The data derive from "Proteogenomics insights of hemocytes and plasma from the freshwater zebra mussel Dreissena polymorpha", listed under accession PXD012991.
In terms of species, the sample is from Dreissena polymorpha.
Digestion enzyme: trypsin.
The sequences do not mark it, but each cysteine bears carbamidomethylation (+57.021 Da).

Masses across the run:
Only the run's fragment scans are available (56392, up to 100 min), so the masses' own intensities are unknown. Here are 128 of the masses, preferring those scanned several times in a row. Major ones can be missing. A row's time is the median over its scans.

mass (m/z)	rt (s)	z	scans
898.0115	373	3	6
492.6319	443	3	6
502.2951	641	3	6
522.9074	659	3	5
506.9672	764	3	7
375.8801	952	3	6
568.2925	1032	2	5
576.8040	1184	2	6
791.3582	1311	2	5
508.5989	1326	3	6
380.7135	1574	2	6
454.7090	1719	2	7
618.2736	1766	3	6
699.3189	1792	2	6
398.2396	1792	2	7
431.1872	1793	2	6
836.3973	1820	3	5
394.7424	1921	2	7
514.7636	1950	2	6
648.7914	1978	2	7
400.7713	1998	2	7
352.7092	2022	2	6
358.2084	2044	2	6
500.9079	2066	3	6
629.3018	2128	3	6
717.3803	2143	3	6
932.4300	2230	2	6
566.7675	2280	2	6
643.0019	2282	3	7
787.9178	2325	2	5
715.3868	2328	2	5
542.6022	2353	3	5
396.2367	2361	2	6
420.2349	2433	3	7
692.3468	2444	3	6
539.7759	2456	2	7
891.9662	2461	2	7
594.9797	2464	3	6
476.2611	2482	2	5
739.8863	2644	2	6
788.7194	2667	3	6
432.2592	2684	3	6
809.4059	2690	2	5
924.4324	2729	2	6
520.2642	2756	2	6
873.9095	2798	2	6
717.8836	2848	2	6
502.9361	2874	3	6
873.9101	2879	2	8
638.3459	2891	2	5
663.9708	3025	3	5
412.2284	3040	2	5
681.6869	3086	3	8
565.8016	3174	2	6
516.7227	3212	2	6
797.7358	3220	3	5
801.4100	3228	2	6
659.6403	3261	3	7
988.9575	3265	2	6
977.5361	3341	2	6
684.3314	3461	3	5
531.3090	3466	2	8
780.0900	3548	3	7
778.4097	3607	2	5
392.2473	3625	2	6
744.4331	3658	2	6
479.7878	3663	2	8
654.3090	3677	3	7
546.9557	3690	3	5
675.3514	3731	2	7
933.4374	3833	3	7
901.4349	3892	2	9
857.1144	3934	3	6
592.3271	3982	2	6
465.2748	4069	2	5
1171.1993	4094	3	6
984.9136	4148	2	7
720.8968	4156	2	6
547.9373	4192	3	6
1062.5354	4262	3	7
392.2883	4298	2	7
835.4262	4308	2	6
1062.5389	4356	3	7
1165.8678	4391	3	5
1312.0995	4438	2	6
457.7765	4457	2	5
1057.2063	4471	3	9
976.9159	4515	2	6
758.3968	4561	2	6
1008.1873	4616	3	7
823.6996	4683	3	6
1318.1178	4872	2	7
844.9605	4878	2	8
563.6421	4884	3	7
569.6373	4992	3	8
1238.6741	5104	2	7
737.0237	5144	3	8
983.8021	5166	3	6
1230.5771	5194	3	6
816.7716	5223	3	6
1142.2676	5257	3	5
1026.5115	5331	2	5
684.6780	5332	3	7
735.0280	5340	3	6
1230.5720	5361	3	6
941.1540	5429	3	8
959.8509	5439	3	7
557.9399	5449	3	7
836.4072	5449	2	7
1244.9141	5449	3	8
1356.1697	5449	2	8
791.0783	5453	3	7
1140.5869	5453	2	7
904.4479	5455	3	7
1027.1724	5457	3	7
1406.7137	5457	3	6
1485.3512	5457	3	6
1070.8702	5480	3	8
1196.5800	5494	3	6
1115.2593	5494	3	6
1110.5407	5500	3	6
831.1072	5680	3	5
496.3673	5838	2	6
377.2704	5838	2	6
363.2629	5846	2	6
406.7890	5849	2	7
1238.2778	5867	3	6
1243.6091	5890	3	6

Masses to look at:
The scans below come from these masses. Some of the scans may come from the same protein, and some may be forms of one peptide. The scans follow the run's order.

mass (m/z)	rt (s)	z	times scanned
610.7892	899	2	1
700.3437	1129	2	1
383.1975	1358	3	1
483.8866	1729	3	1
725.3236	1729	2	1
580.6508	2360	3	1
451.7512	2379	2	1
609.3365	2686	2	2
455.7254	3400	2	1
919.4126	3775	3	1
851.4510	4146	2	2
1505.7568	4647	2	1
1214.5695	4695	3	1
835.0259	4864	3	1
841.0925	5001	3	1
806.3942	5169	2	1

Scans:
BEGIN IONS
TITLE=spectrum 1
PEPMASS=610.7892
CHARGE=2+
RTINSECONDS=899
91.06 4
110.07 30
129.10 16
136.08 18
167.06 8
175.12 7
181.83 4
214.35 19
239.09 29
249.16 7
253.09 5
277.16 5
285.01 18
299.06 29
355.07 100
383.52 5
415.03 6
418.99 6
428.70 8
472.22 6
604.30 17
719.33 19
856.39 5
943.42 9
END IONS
Top hit: YLSHDGSTPSR via the M+1 peak 99%
Peak assignments:
110.07  immonium H
136.08  immonium Y
175.12  y1
249.16  a2
277.16  b2
428.70  y8²⁺
472.22  y9²⁺
604.30  y6
719.33  y7
856.39  y8
943.42  y9

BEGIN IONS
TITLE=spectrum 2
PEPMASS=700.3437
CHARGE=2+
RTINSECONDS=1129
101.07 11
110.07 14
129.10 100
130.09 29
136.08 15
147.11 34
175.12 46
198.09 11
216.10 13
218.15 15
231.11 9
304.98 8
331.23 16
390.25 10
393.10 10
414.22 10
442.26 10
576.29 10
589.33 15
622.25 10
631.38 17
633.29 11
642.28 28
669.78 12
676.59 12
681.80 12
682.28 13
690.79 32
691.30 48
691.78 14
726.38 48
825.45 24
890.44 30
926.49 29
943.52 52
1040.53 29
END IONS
Top hit: GSSQNTVHEELAK 99%
Peak assignments:
101.07  immonium Q
110.07  immonium H
129.10  y1-H2O
130.09  y1-NH3
147.11  y1
218.15  y2
331.23  y3
442.26  y4-H2O
576.29  y10-NH3²⁺
726.38  y6
825.45  y7
926.49  y8
1040.53  y9

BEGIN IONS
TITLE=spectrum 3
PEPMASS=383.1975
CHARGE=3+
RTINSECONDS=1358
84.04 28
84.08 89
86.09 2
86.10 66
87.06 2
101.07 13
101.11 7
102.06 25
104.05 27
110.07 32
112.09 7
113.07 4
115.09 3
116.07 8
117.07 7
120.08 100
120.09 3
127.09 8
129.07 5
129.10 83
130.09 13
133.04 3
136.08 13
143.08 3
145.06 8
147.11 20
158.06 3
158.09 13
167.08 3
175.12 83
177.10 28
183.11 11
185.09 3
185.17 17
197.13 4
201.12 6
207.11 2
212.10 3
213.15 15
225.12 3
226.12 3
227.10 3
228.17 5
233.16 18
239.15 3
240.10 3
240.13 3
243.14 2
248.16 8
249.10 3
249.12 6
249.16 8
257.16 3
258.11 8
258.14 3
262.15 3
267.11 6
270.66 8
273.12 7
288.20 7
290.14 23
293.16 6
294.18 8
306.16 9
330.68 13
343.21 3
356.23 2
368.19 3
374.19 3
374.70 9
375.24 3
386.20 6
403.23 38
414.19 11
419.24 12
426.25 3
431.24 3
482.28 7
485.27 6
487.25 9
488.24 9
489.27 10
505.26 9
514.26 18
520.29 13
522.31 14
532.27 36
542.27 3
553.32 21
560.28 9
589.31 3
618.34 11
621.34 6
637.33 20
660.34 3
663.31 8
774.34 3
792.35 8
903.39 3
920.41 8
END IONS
Top hit: VKQEMELDR 99%
Peak assignments:
84.04  immonium E-H2O
84.08  immonium K-NH3
86.10  immonium L/I
101.07  immonium Q
101.11  immonium K
102.06  immonium E
104.05  immonium M
112.09  immonium R-NH3
158.09  y1-NH3
175.12  y1
228.17  b2
243.14  b4²⁺
273.12  y2-NH3
290.14  y2
356.23  b3
386.20  y3-NH3
403.23  y3
485.27  b4
514.26  y4-H2O
532.27  y4
663.31  y5
774.34  y6-H2O
792.35  y6
903.39  y7-NH3
920.41  y7

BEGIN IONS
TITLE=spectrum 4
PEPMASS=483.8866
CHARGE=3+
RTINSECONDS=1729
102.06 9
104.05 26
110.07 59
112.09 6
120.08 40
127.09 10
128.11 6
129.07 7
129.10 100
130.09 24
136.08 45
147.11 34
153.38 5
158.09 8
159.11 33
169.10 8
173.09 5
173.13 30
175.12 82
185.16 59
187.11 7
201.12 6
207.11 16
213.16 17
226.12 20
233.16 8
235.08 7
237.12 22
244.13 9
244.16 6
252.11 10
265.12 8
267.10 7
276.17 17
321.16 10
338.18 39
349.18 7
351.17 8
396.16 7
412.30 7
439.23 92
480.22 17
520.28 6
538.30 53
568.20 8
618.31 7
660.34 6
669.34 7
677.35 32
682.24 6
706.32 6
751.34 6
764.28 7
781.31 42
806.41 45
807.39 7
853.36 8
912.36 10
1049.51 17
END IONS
Top hit: VNHEGEDMVTYR 99%
Peak assignments:
102.06  immonium E
104.05  immonium M
110.07  immonium H
112.09  immonium R-NH3
136.08  immonium Y
158.09  y1-NH3
173.13  VT-CO internal
175.12  y1
201.12  VT internal
237.12  TY-CO internal
252.11  NH internal
265.12  TY internal
321.16  y2-NH3
338.18  y2
351.17  b3
439.23  y3
480.22  b4
520.28  y4-H2O
538.30  y4
669.34  y5
764.28  b7-NH3
781.31  b7
912.36  b8

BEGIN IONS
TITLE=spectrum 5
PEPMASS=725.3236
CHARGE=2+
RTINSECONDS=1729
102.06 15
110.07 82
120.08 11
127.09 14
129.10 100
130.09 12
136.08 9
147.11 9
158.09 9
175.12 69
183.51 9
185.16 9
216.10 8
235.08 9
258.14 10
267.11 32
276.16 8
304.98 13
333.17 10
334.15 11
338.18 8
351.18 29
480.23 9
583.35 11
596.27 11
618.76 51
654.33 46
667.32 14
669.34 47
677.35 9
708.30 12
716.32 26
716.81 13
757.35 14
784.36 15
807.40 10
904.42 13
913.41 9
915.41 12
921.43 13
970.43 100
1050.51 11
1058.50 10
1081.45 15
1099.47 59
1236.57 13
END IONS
Same neutral mass as scan 4, in a different charge state and at about the same time. The peaks in common include that scan's b3, b4, y1, y2 and y5.
Top hit: VNHEGEDMVTYR 99%
Peak assignments:
102.06  immonium E
110.07  immonium H
136.08  immonium Y
158.09  y1-NH3
175.12  y1
267.11  HE internal
333.17  b3-H2O
334.15  b3-NH3
338.18  y2
351.18  b3
480.23  b4
618.76  y10²⁺
669.34  y5
716.32  parent-H2O²⁺
716.81  parent-NH3²⁺
784.36  y6
913.41  y7
970.43  y8
1081.45  y9-H2O
1099.47  y9

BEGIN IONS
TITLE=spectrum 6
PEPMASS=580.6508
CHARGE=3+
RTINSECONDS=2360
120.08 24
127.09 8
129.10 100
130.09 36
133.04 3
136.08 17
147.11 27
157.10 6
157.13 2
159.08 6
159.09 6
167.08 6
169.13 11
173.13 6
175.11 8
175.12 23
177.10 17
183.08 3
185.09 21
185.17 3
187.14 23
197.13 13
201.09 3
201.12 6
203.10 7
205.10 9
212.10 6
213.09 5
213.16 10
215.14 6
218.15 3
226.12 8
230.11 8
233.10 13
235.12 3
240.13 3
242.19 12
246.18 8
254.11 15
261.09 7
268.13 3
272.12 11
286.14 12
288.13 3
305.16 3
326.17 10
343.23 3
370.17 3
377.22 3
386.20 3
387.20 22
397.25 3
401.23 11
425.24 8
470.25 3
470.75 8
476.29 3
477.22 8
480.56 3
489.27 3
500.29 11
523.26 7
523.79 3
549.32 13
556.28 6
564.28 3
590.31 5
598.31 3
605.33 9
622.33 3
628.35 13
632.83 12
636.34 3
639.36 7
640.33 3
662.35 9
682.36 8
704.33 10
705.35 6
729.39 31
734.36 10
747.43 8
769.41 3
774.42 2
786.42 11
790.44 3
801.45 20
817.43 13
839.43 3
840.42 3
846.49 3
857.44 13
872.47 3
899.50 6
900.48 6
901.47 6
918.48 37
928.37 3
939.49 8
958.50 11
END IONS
Top hit: TTTIKDAAHPVEVMVK 99%
Peak assignments:
129.10  y1-H2O
130.09  y1-NH3
147.11  y1
175.11  a2
185.09  b2-H2O
203.10  b2
246.18  y2
286.14  b3-H2O
326.17  PVE internal
343.23  TIK internal
377.22  y3
386.20  KDAA internal
401.23  y7²⁺
425.24  PVEV internal
470.25  b9²⁺
476.29  y4
556.28  PVEVM internal
598.31  y11²⁺
605.33  y5
632.83  b12²⁺
662.35  y12²⁺
682.36  b13²⁺
801.45  y7
939.49  b9

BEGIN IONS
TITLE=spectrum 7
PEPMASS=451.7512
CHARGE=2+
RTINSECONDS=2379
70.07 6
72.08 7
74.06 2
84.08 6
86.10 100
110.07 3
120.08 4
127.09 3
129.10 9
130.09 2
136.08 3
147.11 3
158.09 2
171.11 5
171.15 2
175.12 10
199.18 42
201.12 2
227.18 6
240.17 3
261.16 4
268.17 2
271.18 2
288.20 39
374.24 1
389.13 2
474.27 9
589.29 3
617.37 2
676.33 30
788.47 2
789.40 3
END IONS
Top hit: LISDADLR 99%
Peak assignments:
86.10  immonium L/I
158.09  y1-NH3
175.12  y1
199.18  a2
201.12  IS internal
227.18  b2
271.18  y2-NH3
288.20  y2
389.13  SDAD internal
474.27  y4
589.29  y5
676.33  y6
789.40  y7

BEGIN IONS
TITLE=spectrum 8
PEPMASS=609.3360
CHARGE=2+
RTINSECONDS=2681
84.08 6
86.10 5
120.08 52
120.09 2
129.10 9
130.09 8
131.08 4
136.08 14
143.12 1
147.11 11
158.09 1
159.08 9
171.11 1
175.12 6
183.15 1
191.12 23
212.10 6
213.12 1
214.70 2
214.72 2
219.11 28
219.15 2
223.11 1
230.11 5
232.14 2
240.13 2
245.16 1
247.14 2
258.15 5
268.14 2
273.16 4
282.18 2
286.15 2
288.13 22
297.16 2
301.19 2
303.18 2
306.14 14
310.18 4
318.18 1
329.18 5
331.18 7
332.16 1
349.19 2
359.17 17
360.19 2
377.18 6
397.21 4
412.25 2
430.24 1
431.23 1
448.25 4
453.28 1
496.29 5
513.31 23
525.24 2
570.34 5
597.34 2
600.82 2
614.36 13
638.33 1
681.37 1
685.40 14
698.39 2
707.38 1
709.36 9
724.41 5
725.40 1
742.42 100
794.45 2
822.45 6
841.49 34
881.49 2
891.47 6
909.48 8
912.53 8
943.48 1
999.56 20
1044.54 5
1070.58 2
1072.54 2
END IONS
Top hit: FASAVGATPIAGR 99%
Peak assignments:
86.10  immonium L/I
120.08  immonium F
131.08  AS-CO internal
143.12  AV-CO internal
158.09  y1-NH3
159.08  AS internal
171.11  AV internal
175.12  y1
191.12  a2
212.10  ASA-H2O internal
219.11  b2
230.11  ASA internal
232.14  y2
240.13  SAV-H2O internal
258.15  SAV internal
282.18  PIA internal
286.15  y3-NH3
288.13  b3-H2O
303.18  y3
306.14  b3
329.18  ASAV internal
349.19  a4
359.17  b4-H2O
377.18  b4
412.25  y9-H2O²⁺
448.25  y10-NH3²⁺
496.29  y5-NH3
513.31  y5
597.34  y6-NH3
600.82  parent-NH3²⁺
614.36  y6
685.40  y7
724.41  y8-H2O
725.40  y8-NH3
742.42  y8
841.49  y9
912.53  y10
999.56  y11

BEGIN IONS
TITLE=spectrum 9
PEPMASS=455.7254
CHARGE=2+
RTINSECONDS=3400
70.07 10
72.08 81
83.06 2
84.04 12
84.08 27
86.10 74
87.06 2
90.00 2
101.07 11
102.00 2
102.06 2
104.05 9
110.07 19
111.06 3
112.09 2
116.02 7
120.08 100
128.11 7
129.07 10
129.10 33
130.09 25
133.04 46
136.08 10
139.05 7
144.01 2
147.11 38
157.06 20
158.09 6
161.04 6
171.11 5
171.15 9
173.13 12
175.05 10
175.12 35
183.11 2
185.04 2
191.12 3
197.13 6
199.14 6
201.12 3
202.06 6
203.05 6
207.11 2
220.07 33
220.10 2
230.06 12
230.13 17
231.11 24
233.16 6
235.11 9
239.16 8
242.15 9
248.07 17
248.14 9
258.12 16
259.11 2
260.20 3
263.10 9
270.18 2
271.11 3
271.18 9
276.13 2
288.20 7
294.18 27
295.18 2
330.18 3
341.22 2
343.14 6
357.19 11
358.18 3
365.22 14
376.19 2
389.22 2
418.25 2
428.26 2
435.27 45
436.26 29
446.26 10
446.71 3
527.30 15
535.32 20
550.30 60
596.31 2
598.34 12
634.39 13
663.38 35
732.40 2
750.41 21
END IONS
Top hit: CSIDFLR 99%
Peak assignments:
86.10  immonium L/I
112.09  immonium R-NH3
120.08  immonium F
133.04  a1
158.09  y1-NH3
173.13  SI-CO internal
175.12  y1
183.11  SI-H2O internal
201.12  SI internal
220.07  a2
230.06  b2-H2O
235.11  DF-CO internal
248.07  b2
263.10  DF internal
271.18  y2-NH3
288.20  y2
343.14  b3-H2O
376.19  IDF internal
418.25  y3-NH3
435.27  y3
550.30  y4
663.38  y5
732.40  y6-H2O
750.41  y6

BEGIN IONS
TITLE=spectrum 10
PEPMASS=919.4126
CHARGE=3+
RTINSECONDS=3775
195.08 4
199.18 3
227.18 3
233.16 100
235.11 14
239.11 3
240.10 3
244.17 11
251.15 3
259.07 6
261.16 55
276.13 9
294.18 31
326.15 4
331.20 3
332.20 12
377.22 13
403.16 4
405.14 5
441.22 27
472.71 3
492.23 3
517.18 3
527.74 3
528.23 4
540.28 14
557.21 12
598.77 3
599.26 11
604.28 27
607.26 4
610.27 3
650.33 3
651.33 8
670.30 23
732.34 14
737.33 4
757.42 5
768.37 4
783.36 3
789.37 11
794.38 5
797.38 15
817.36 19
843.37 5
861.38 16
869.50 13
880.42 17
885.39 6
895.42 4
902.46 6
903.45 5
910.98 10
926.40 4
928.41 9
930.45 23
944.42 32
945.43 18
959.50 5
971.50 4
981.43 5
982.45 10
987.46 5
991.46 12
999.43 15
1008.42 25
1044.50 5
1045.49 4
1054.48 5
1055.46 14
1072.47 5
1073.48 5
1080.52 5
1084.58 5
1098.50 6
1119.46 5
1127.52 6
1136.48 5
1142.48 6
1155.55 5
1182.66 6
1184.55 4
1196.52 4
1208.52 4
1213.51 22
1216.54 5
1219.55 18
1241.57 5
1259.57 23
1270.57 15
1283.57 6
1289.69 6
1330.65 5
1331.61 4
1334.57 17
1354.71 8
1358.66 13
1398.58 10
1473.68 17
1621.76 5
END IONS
Top hit: FLACSTHLGGTNVDFQM[Oxidation]EQYM[Oxidation]FK 99%
Peak assignments:
233.16  a2
239.11  TH internal
251.15  HL internal
261.16  b2
276.13  FQ internal
294.18  y2
326.15  STH internal
332.20  b3
377.22  y3-CH4SO
405.14  QM[Oxidation]E internal
441.22  y3
492.23  b4
540.28  y4-CH4SO
604.28  y4
732.34  y5
737.33  b14²⁺
789.37  a7
817.36  b7
843.37  y6-H2O
861.38  y6
885.39  y14²⁺
902.46  a8
930.45  b8
944.42  y7-CH4SO
987.46  b9
1008.42  y7
1044.50  b10
1119.46  y8-NH3
1127.52  b11-H2O
1136.48  y8
1219.55  y9-CH4SO
1241.57  b12-H2O
1259.57  b12
1283.57  y9
1334.57  y10-CH4SO
1358.66  b13
1398.58  y10
1473.68  b14

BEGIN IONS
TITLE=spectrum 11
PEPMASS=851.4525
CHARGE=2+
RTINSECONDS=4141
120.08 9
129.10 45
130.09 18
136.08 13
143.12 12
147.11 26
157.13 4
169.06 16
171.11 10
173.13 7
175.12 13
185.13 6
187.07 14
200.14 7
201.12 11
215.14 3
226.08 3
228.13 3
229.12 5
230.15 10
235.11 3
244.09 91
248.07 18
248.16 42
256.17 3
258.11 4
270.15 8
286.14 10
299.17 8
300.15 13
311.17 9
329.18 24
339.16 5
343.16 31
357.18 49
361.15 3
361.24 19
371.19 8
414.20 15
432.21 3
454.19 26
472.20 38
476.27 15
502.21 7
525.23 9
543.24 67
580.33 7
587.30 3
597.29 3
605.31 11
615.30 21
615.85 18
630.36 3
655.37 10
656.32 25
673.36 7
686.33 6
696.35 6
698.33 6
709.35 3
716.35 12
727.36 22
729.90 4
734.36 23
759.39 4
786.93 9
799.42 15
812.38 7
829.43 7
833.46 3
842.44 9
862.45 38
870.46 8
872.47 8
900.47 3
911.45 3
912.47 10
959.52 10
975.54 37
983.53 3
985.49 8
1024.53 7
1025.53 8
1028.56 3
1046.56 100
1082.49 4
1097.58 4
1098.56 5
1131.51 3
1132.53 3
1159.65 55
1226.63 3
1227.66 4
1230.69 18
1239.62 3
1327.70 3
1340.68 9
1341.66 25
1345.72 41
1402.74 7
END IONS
Top hit: [Acetyl]-SGGIDALALKEEDITK 99%
Peak assignments:
129.10  y1-H2O
130.09  y1-NH3
143.12  GI-CO internal
147.11  y1
157.13  AL-CO internal
169.06  b2-H2O
171.11  GI internal
185.13  AL internal
187.07  b2
201.12  ID-CO internal
215.14  IT internal
226.08  b3-H2O
228.13  GGI internal
229.12  ID internal
230.15  y2-H2O
244.09  b3
248.16  y2
256.17  ALA internal
286.14  GID internal
300.15  IDA internal
329.18  a4
339.16  b4-H2O
343.16  GGID internal
357.18  b4
361.24  y3
371.19  DALA internal
454.19  b5-H2O
472.20  b5
476.27  y4
502.21  KEED internal
525.23  b6-H2O
543.24  b6
580.33  y10²⁺
587.30  y5-H2O
605.31  y5
615.85  y11²⁺
656.32  b7
673.36  y12²⁺
709.35  b8-H2O
716.35  y6-H2O
727.36  b8
729.90  y13²⁺
734.36  y6
786.93  y15²⁺
842.44  parent-H2O²⁺
862.45  y7
975.54  y8
1028.56  y9-H2O
1046.56  y9
1097.58  b11
1159.65  y10
1226.63  b12
1230.69  y11
1327.70  y12-H2O
1341.66  b13
1345.72  y12

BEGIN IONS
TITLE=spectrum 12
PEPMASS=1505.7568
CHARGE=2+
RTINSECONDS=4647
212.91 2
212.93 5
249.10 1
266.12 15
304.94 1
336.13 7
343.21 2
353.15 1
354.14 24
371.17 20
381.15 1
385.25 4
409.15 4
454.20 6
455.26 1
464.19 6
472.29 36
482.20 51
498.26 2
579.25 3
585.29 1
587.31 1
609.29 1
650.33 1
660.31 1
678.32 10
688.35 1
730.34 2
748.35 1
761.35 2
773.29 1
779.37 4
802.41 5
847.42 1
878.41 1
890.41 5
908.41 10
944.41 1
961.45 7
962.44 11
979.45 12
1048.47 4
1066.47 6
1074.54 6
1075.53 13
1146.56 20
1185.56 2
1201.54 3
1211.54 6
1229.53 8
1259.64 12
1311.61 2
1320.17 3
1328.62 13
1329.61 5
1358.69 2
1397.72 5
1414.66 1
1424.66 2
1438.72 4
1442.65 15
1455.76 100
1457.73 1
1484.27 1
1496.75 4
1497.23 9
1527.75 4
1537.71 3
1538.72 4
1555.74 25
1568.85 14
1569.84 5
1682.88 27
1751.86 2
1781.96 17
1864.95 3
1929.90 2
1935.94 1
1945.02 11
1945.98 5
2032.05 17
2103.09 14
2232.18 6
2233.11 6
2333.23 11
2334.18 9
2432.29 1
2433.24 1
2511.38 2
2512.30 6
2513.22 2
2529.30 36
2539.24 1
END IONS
Top hit: TDHQPVTEASYVNIPVIALCNTDSPLR 99%
Peak assignments:
266.12  HQ internal
336.13  b3-H2O
354.14  b3
381.15  DHQ internal
385.25  y3
454.20  a4
455.26  y4-NH3
464.19  b4-H2O
472.29  y4
482.20  b4
498.26  PVTEA internal
579.25  b5
585.29  PVTEAS internal
587.31  y5
660.31  b6-H2O
678.32  b6
761.35  b7-H2O
779.37  b7
802.41  y7
890.41  b8-H2O
908.41  b8
962.44  y8
979.45  b9
1048.47  b10-H2O
1066.47  b10
1075.53  y9
1146.56  y10
1201.54  a11
1211.54  b11-H2O
1229.53  b11
1259.64  y11
1320.17  y24-H2O²⁺
1328.62  b12
1358.69  y12
1397.72  y25²⁺
1414.66  a13
1424.66  b13-H2O
1438.72  y13-NH3
1442.65  b13
1455.76  y13
1496.75  parent-H2O²⁺
1497.23  parent-NH3²⁺
1527.75  a14
1537.71  b14-H2O
1538.72  b14-NH3
1555.74  b14
1568.85  y14
1682.88  y15
1751.86  b16
1781.96  y16
1864.95  b17
1945.02  y17
2032.05  y18
2103.09  y19
2512.30  y23-NH3
2529.30  y23
2539.24  b23

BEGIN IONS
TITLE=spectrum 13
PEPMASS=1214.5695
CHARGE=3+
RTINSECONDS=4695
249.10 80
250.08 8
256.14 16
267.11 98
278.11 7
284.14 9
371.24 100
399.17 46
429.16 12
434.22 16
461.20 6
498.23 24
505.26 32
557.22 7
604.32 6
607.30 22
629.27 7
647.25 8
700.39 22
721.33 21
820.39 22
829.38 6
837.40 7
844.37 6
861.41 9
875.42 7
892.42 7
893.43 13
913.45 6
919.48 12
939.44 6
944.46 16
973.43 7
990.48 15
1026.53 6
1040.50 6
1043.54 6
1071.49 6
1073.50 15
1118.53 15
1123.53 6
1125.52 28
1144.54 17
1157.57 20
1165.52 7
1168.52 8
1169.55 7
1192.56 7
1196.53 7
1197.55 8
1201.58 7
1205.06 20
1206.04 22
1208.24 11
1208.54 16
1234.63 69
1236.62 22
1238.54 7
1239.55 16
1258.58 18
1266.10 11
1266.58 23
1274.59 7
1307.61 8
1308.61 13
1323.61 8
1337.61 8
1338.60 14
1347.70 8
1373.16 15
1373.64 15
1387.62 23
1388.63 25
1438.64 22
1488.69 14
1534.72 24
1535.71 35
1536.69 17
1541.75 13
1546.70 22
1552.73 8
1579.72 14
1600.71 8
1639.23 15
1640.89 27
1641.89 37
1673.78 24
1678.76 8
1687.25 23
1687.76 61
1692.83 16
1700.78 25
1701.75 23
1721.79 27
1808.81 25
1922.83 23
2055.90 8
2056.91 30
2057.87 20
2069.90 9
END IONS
Top hit: EHPWDVMVDLYFYRDPEEAEKEEQVATADK via the M+2 peak 90%
Peak assignments:
249.10  b2-H2O
267.11  b2
399.17  PWD internal
434.22  y4
498.23  RDPE internal
505.26  y5
604.32  y6
629.27  PWDVM internal
647.25  b5-H2O
837.40  y15²⁺
973.43  y9-NH3
990.48  y9
1208.24  parent-NH3³⁺
1266.10  y21²⁺
1323.61  y22²⁺
1373.16  y23²⁺
1438.64  y24²⁺
1536.69  y26-H2O²⁺
1673.78  y15
1678.76  y28-NH3²⁺
1687.25  y28²⁺
1687.76  y28²⁺ M+1

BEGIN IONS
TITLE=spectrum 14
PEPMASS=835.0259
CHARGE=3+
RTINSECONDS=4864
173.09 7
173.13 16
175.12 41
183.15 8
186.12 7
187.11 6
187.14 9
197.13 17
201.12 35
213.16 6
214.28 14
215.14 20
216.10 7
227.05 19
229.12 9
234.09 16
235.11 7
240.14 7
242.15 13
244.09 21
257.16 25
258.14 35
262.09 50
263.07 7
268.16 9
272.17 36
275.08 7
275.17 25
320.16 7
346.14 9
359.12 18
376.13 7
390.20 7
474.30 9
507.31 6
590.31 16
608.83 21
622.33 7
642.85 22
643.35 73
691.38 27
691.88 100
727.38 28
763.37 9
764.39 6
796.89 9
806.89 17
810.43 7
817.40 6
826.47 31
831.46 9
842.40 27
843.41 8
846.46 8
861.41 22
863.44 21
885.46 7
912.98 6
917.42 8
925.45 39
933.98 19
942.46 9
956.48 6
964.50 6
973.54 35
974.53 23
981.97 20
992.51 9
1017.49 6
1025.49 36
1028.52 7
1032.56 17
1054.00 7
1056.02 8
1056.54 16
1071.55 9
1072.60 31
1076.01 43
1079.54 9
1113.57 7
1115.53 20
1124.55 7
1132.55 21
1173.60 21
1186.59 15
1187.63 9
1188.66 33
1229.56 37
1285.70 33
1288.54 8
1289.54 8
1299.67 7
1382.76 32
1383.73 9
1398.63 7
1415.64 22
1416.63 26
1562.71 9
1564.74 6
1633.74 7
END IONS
Top hit: TCNEDFTAFWNCLDHSLDQK via the M+2 peak 99%
Peak assignments:
234.09  a2
257.16  y2-H2O
258.14  y2-NH3
262.09  b2
275.17  y2
376.13  b3
390.20  y3
590.31  y5
727.38  y6
842.40  y7
1115.53  y9
1229.56  y10
1398.63  y11-NH3
1415.64  y11
1416.63  y11 M+1
1562.71  y12
1633.74  y13

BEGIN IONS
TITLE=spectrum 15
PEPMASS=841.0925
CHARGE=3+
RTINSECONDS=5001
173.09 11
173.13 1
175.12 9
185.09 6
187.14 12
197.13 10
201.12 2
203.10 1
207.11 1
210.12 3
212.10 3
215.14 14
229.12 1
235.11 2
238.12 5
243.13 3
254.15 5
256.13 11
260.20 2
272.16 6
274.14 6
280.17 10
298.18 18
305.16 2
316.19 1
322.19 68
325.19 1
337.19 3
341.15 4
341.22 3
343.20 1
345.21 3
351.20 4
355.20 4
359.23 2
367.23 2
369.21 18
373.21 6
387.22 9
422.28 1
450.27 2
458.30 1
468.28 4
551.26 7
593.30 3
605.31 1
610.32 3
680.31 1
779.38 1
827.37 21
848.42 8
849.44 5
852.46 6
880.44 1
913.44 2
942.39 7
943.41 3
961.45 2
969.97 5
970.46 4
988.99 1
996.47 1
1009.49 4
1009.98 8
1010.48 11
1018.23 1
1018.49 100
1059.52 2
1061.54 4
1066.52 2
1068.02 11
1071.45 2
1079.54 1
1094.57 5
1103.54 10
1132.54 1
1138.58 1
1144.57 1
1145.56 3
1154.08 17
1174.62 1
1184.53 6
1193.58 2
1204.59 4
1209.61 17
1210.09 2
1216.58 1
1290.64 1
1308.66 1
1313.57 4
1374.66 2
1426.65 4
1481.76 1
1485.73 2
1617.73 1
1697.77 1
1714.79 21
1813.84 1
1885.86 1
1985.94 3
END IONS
Top hit: LTTAVPNELRIELEDFENDFR 99%
Peak assignments:
173.09  TA internal
175.12  y1
185.09  TT-H2O internal
187.14  a2
197.13  b2-H2O
203.10  TT internal
212.10  PN internal
215.14  b2
243.13  EL internal
254.15  TAV-H2O internal
256.13  TTA-H2O internal
272.16  TAV internal
274.14  TTA internal
298.18  b3-H2O
305.16  y2-NH3
316.19  b3
322.19  y2
341.15  PNE internal
359.23  a4
369.21  b4-H2O
373.21  TTAV internal
387.22  b4
468.28  b5-H2O
551.26  y4
680.31  y5
827.37  y6
848.42  y13²⁺
942.39  y7
961.45  y15-NH3²⁺
969.97  y15²⁺
1009.49  y16-H2O²⁺
1009.98  y16-NH3²⁺
1010.48  y16-NH3²⁺ M+1
1018.49  y16²⁺
1059.52  y17-NH3²⁺
1068.02  y17²⁺
1071.45  y8
1103.54  y18²⁺
1145.56  y19-NH3²⁺
1154.08  y19²⁺
1184.53  y9
1204.59  y20²⁺
1313.57  y10
1426.65  y11

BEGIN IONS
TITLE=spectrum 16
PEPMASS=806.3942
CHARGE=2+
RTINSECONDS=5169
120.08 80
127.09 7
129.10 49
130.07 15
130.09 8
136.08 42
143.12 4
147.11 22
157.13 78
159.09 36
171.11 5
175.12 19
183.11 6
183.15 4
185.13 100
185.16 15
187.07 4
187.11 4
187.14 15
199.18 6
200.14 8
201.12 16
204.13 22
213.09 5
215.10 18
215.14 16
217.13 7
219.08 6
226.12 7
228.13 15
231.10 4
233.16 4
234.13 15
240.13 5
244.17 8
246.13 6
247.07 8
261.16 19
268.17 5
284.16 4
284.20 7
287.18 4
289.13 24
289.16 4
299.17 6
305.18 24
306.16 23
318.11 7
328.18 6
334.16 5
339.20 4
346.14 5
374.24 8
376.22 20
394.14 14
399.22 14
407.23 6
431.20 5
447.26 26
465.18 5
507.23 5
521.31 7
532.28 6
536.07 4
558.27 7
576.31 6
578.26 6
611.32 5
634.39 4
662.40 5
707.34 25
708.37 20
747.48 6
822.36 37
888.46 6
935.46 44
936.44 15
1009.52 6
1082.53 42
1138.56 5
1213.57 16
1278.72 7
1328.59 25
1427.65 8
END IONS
Top hit: ALVDMFLDMEAATGK 99%
Peak assignments:
120.08  immonium F
129.10  y1-H2O
130.09  y1-NH3
147.11  y1
157.13  a2
185.13  b2
187.11  y2-NH3
204.13  y2
215.10  VD internal
219.08  DM-CO internal
247.07  DM internal
284.20  b3
287.18  y3-H2O
305.18  y3
328.18  LVD internal
376.22  y4
394.14  DMF internal
399.22  b4
507.23  DMFL internal
576.31  y6
707.34  y7
822.36  y8
935.46  y9
1082.53  y10
1213.57  y11
1328.59  y12
1427.65  y13

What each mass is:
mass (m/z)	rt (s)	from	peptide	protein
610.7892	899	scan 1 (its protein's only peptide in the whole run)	YLSHDGSTPSR via the M+1 peak	Dedicator of cytokinesis protein 9 (A0A9D4JDN0) (rests on one peptide)
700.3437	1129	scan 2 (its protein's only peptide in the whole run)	GSSQNTVHEELAK	Dedicator of cytokinesis protein 9 (A0A9D4JDN0) (rests on one peptide)
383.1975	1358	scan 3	VKQEMELDR	RRM domain-containing protein (A0A9D4D5G6)
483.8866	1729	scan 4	VNHEGEDMVTYR	Ion transport domain-containing protein (A0A9D4KRK1)
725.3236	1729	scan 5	VNHEGEDMVTYR	Ion transport domain-containing protein (A0A9D4KRK1)
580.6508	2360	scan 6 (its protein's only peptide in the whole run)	TTTIKDAAHPVEVMVK	Uncharacterized protein (A0A9D4I746) (rests on one peptide)
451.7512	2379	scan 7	LISDADLR	Ion transport domain-containing protein (A0A9D4KRK1)
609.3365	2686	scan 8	FASAVGATPIAGR	Small ribosomal subunit protein uS2 (A0A9D4REK5)
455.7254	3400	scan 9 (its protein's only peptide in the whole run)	CSIDFLR	NADH dehydrogenase [ubiquinone] 1 alpha subcomplex subunit 8 (A0A9D4BLN6) (rests on one peptide)
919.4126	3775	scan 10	FLACSTHLGGTNVDFQM[Oxidation]EQYM[Oxidation]FK	Small ribosomal subunit protein uS2 (A0A9D4REK5)
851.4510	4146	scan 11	[Acetyl]-SGGIDALALKEEDITK	Small ribosomal subunit protein uS2 (A0A9D4REK5)
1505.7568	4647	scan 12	TDHQPVTEASYVNIPVIALCNTDSPLR	Small ribosomal subunit protein uS2 (A0A9D4REK5)
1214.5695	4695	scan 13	EHPWDVMVDLYFYRDPEEAEKEEQVATADK via the M+2 peak	Small ribosomal subunit protein uS2 (A0A9D4REK5)
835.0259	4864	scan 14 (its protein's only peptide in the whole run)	TCNEDFTAFWNCLDHSLDQK via the M+2 peak	NADH dehydrogenase [ubiquinone] 1 alpha subcomplex subunit 8 (A0A9D4BLN6) (rests on one peptide)
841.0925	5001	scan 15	LTTAVPNELRIELEDFENDFR	Fibrinogen C-terminal domain-containing protein (A0A9D4RXT6)
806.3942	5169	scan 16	ALVDMFLDMEAATGK	PCI domain-containing protein (A0A9D3YX69)

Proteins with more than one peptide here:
- Scans 1 and 2: 2 peptides of Dedicator of cytokinesis protein 9 (DPMN_132280, A0A9D4JDN0). These scans cover residues 649-659 and 813-825 of its 1537 residues.
- Scans 4, 5 and 7: 2 peptides of Ion transport domain-containing protein (DPMN_086647, A0A9D4KRK1). These scans cover residues 106-113 and 402-413 of its 885 residues.
- Scans 8, 10, 11, 12 and 13: 5 peptides of Small ribosomal subunit protein uS2 (DPMN_026449, A0A9D4REK5). These scans cover residues 2-40, 90-102, 129-155 and 192-221 of its 305 residues.
- Scans 9 and 14: 2 peptides of NADH dehydrogenase [ubiquinone] 1 alpha subcomplex subunit 8 (DPMN_075601, A0A9D4BLN6). These scans cover residues 67-73 and 78-97 of its 169 residues.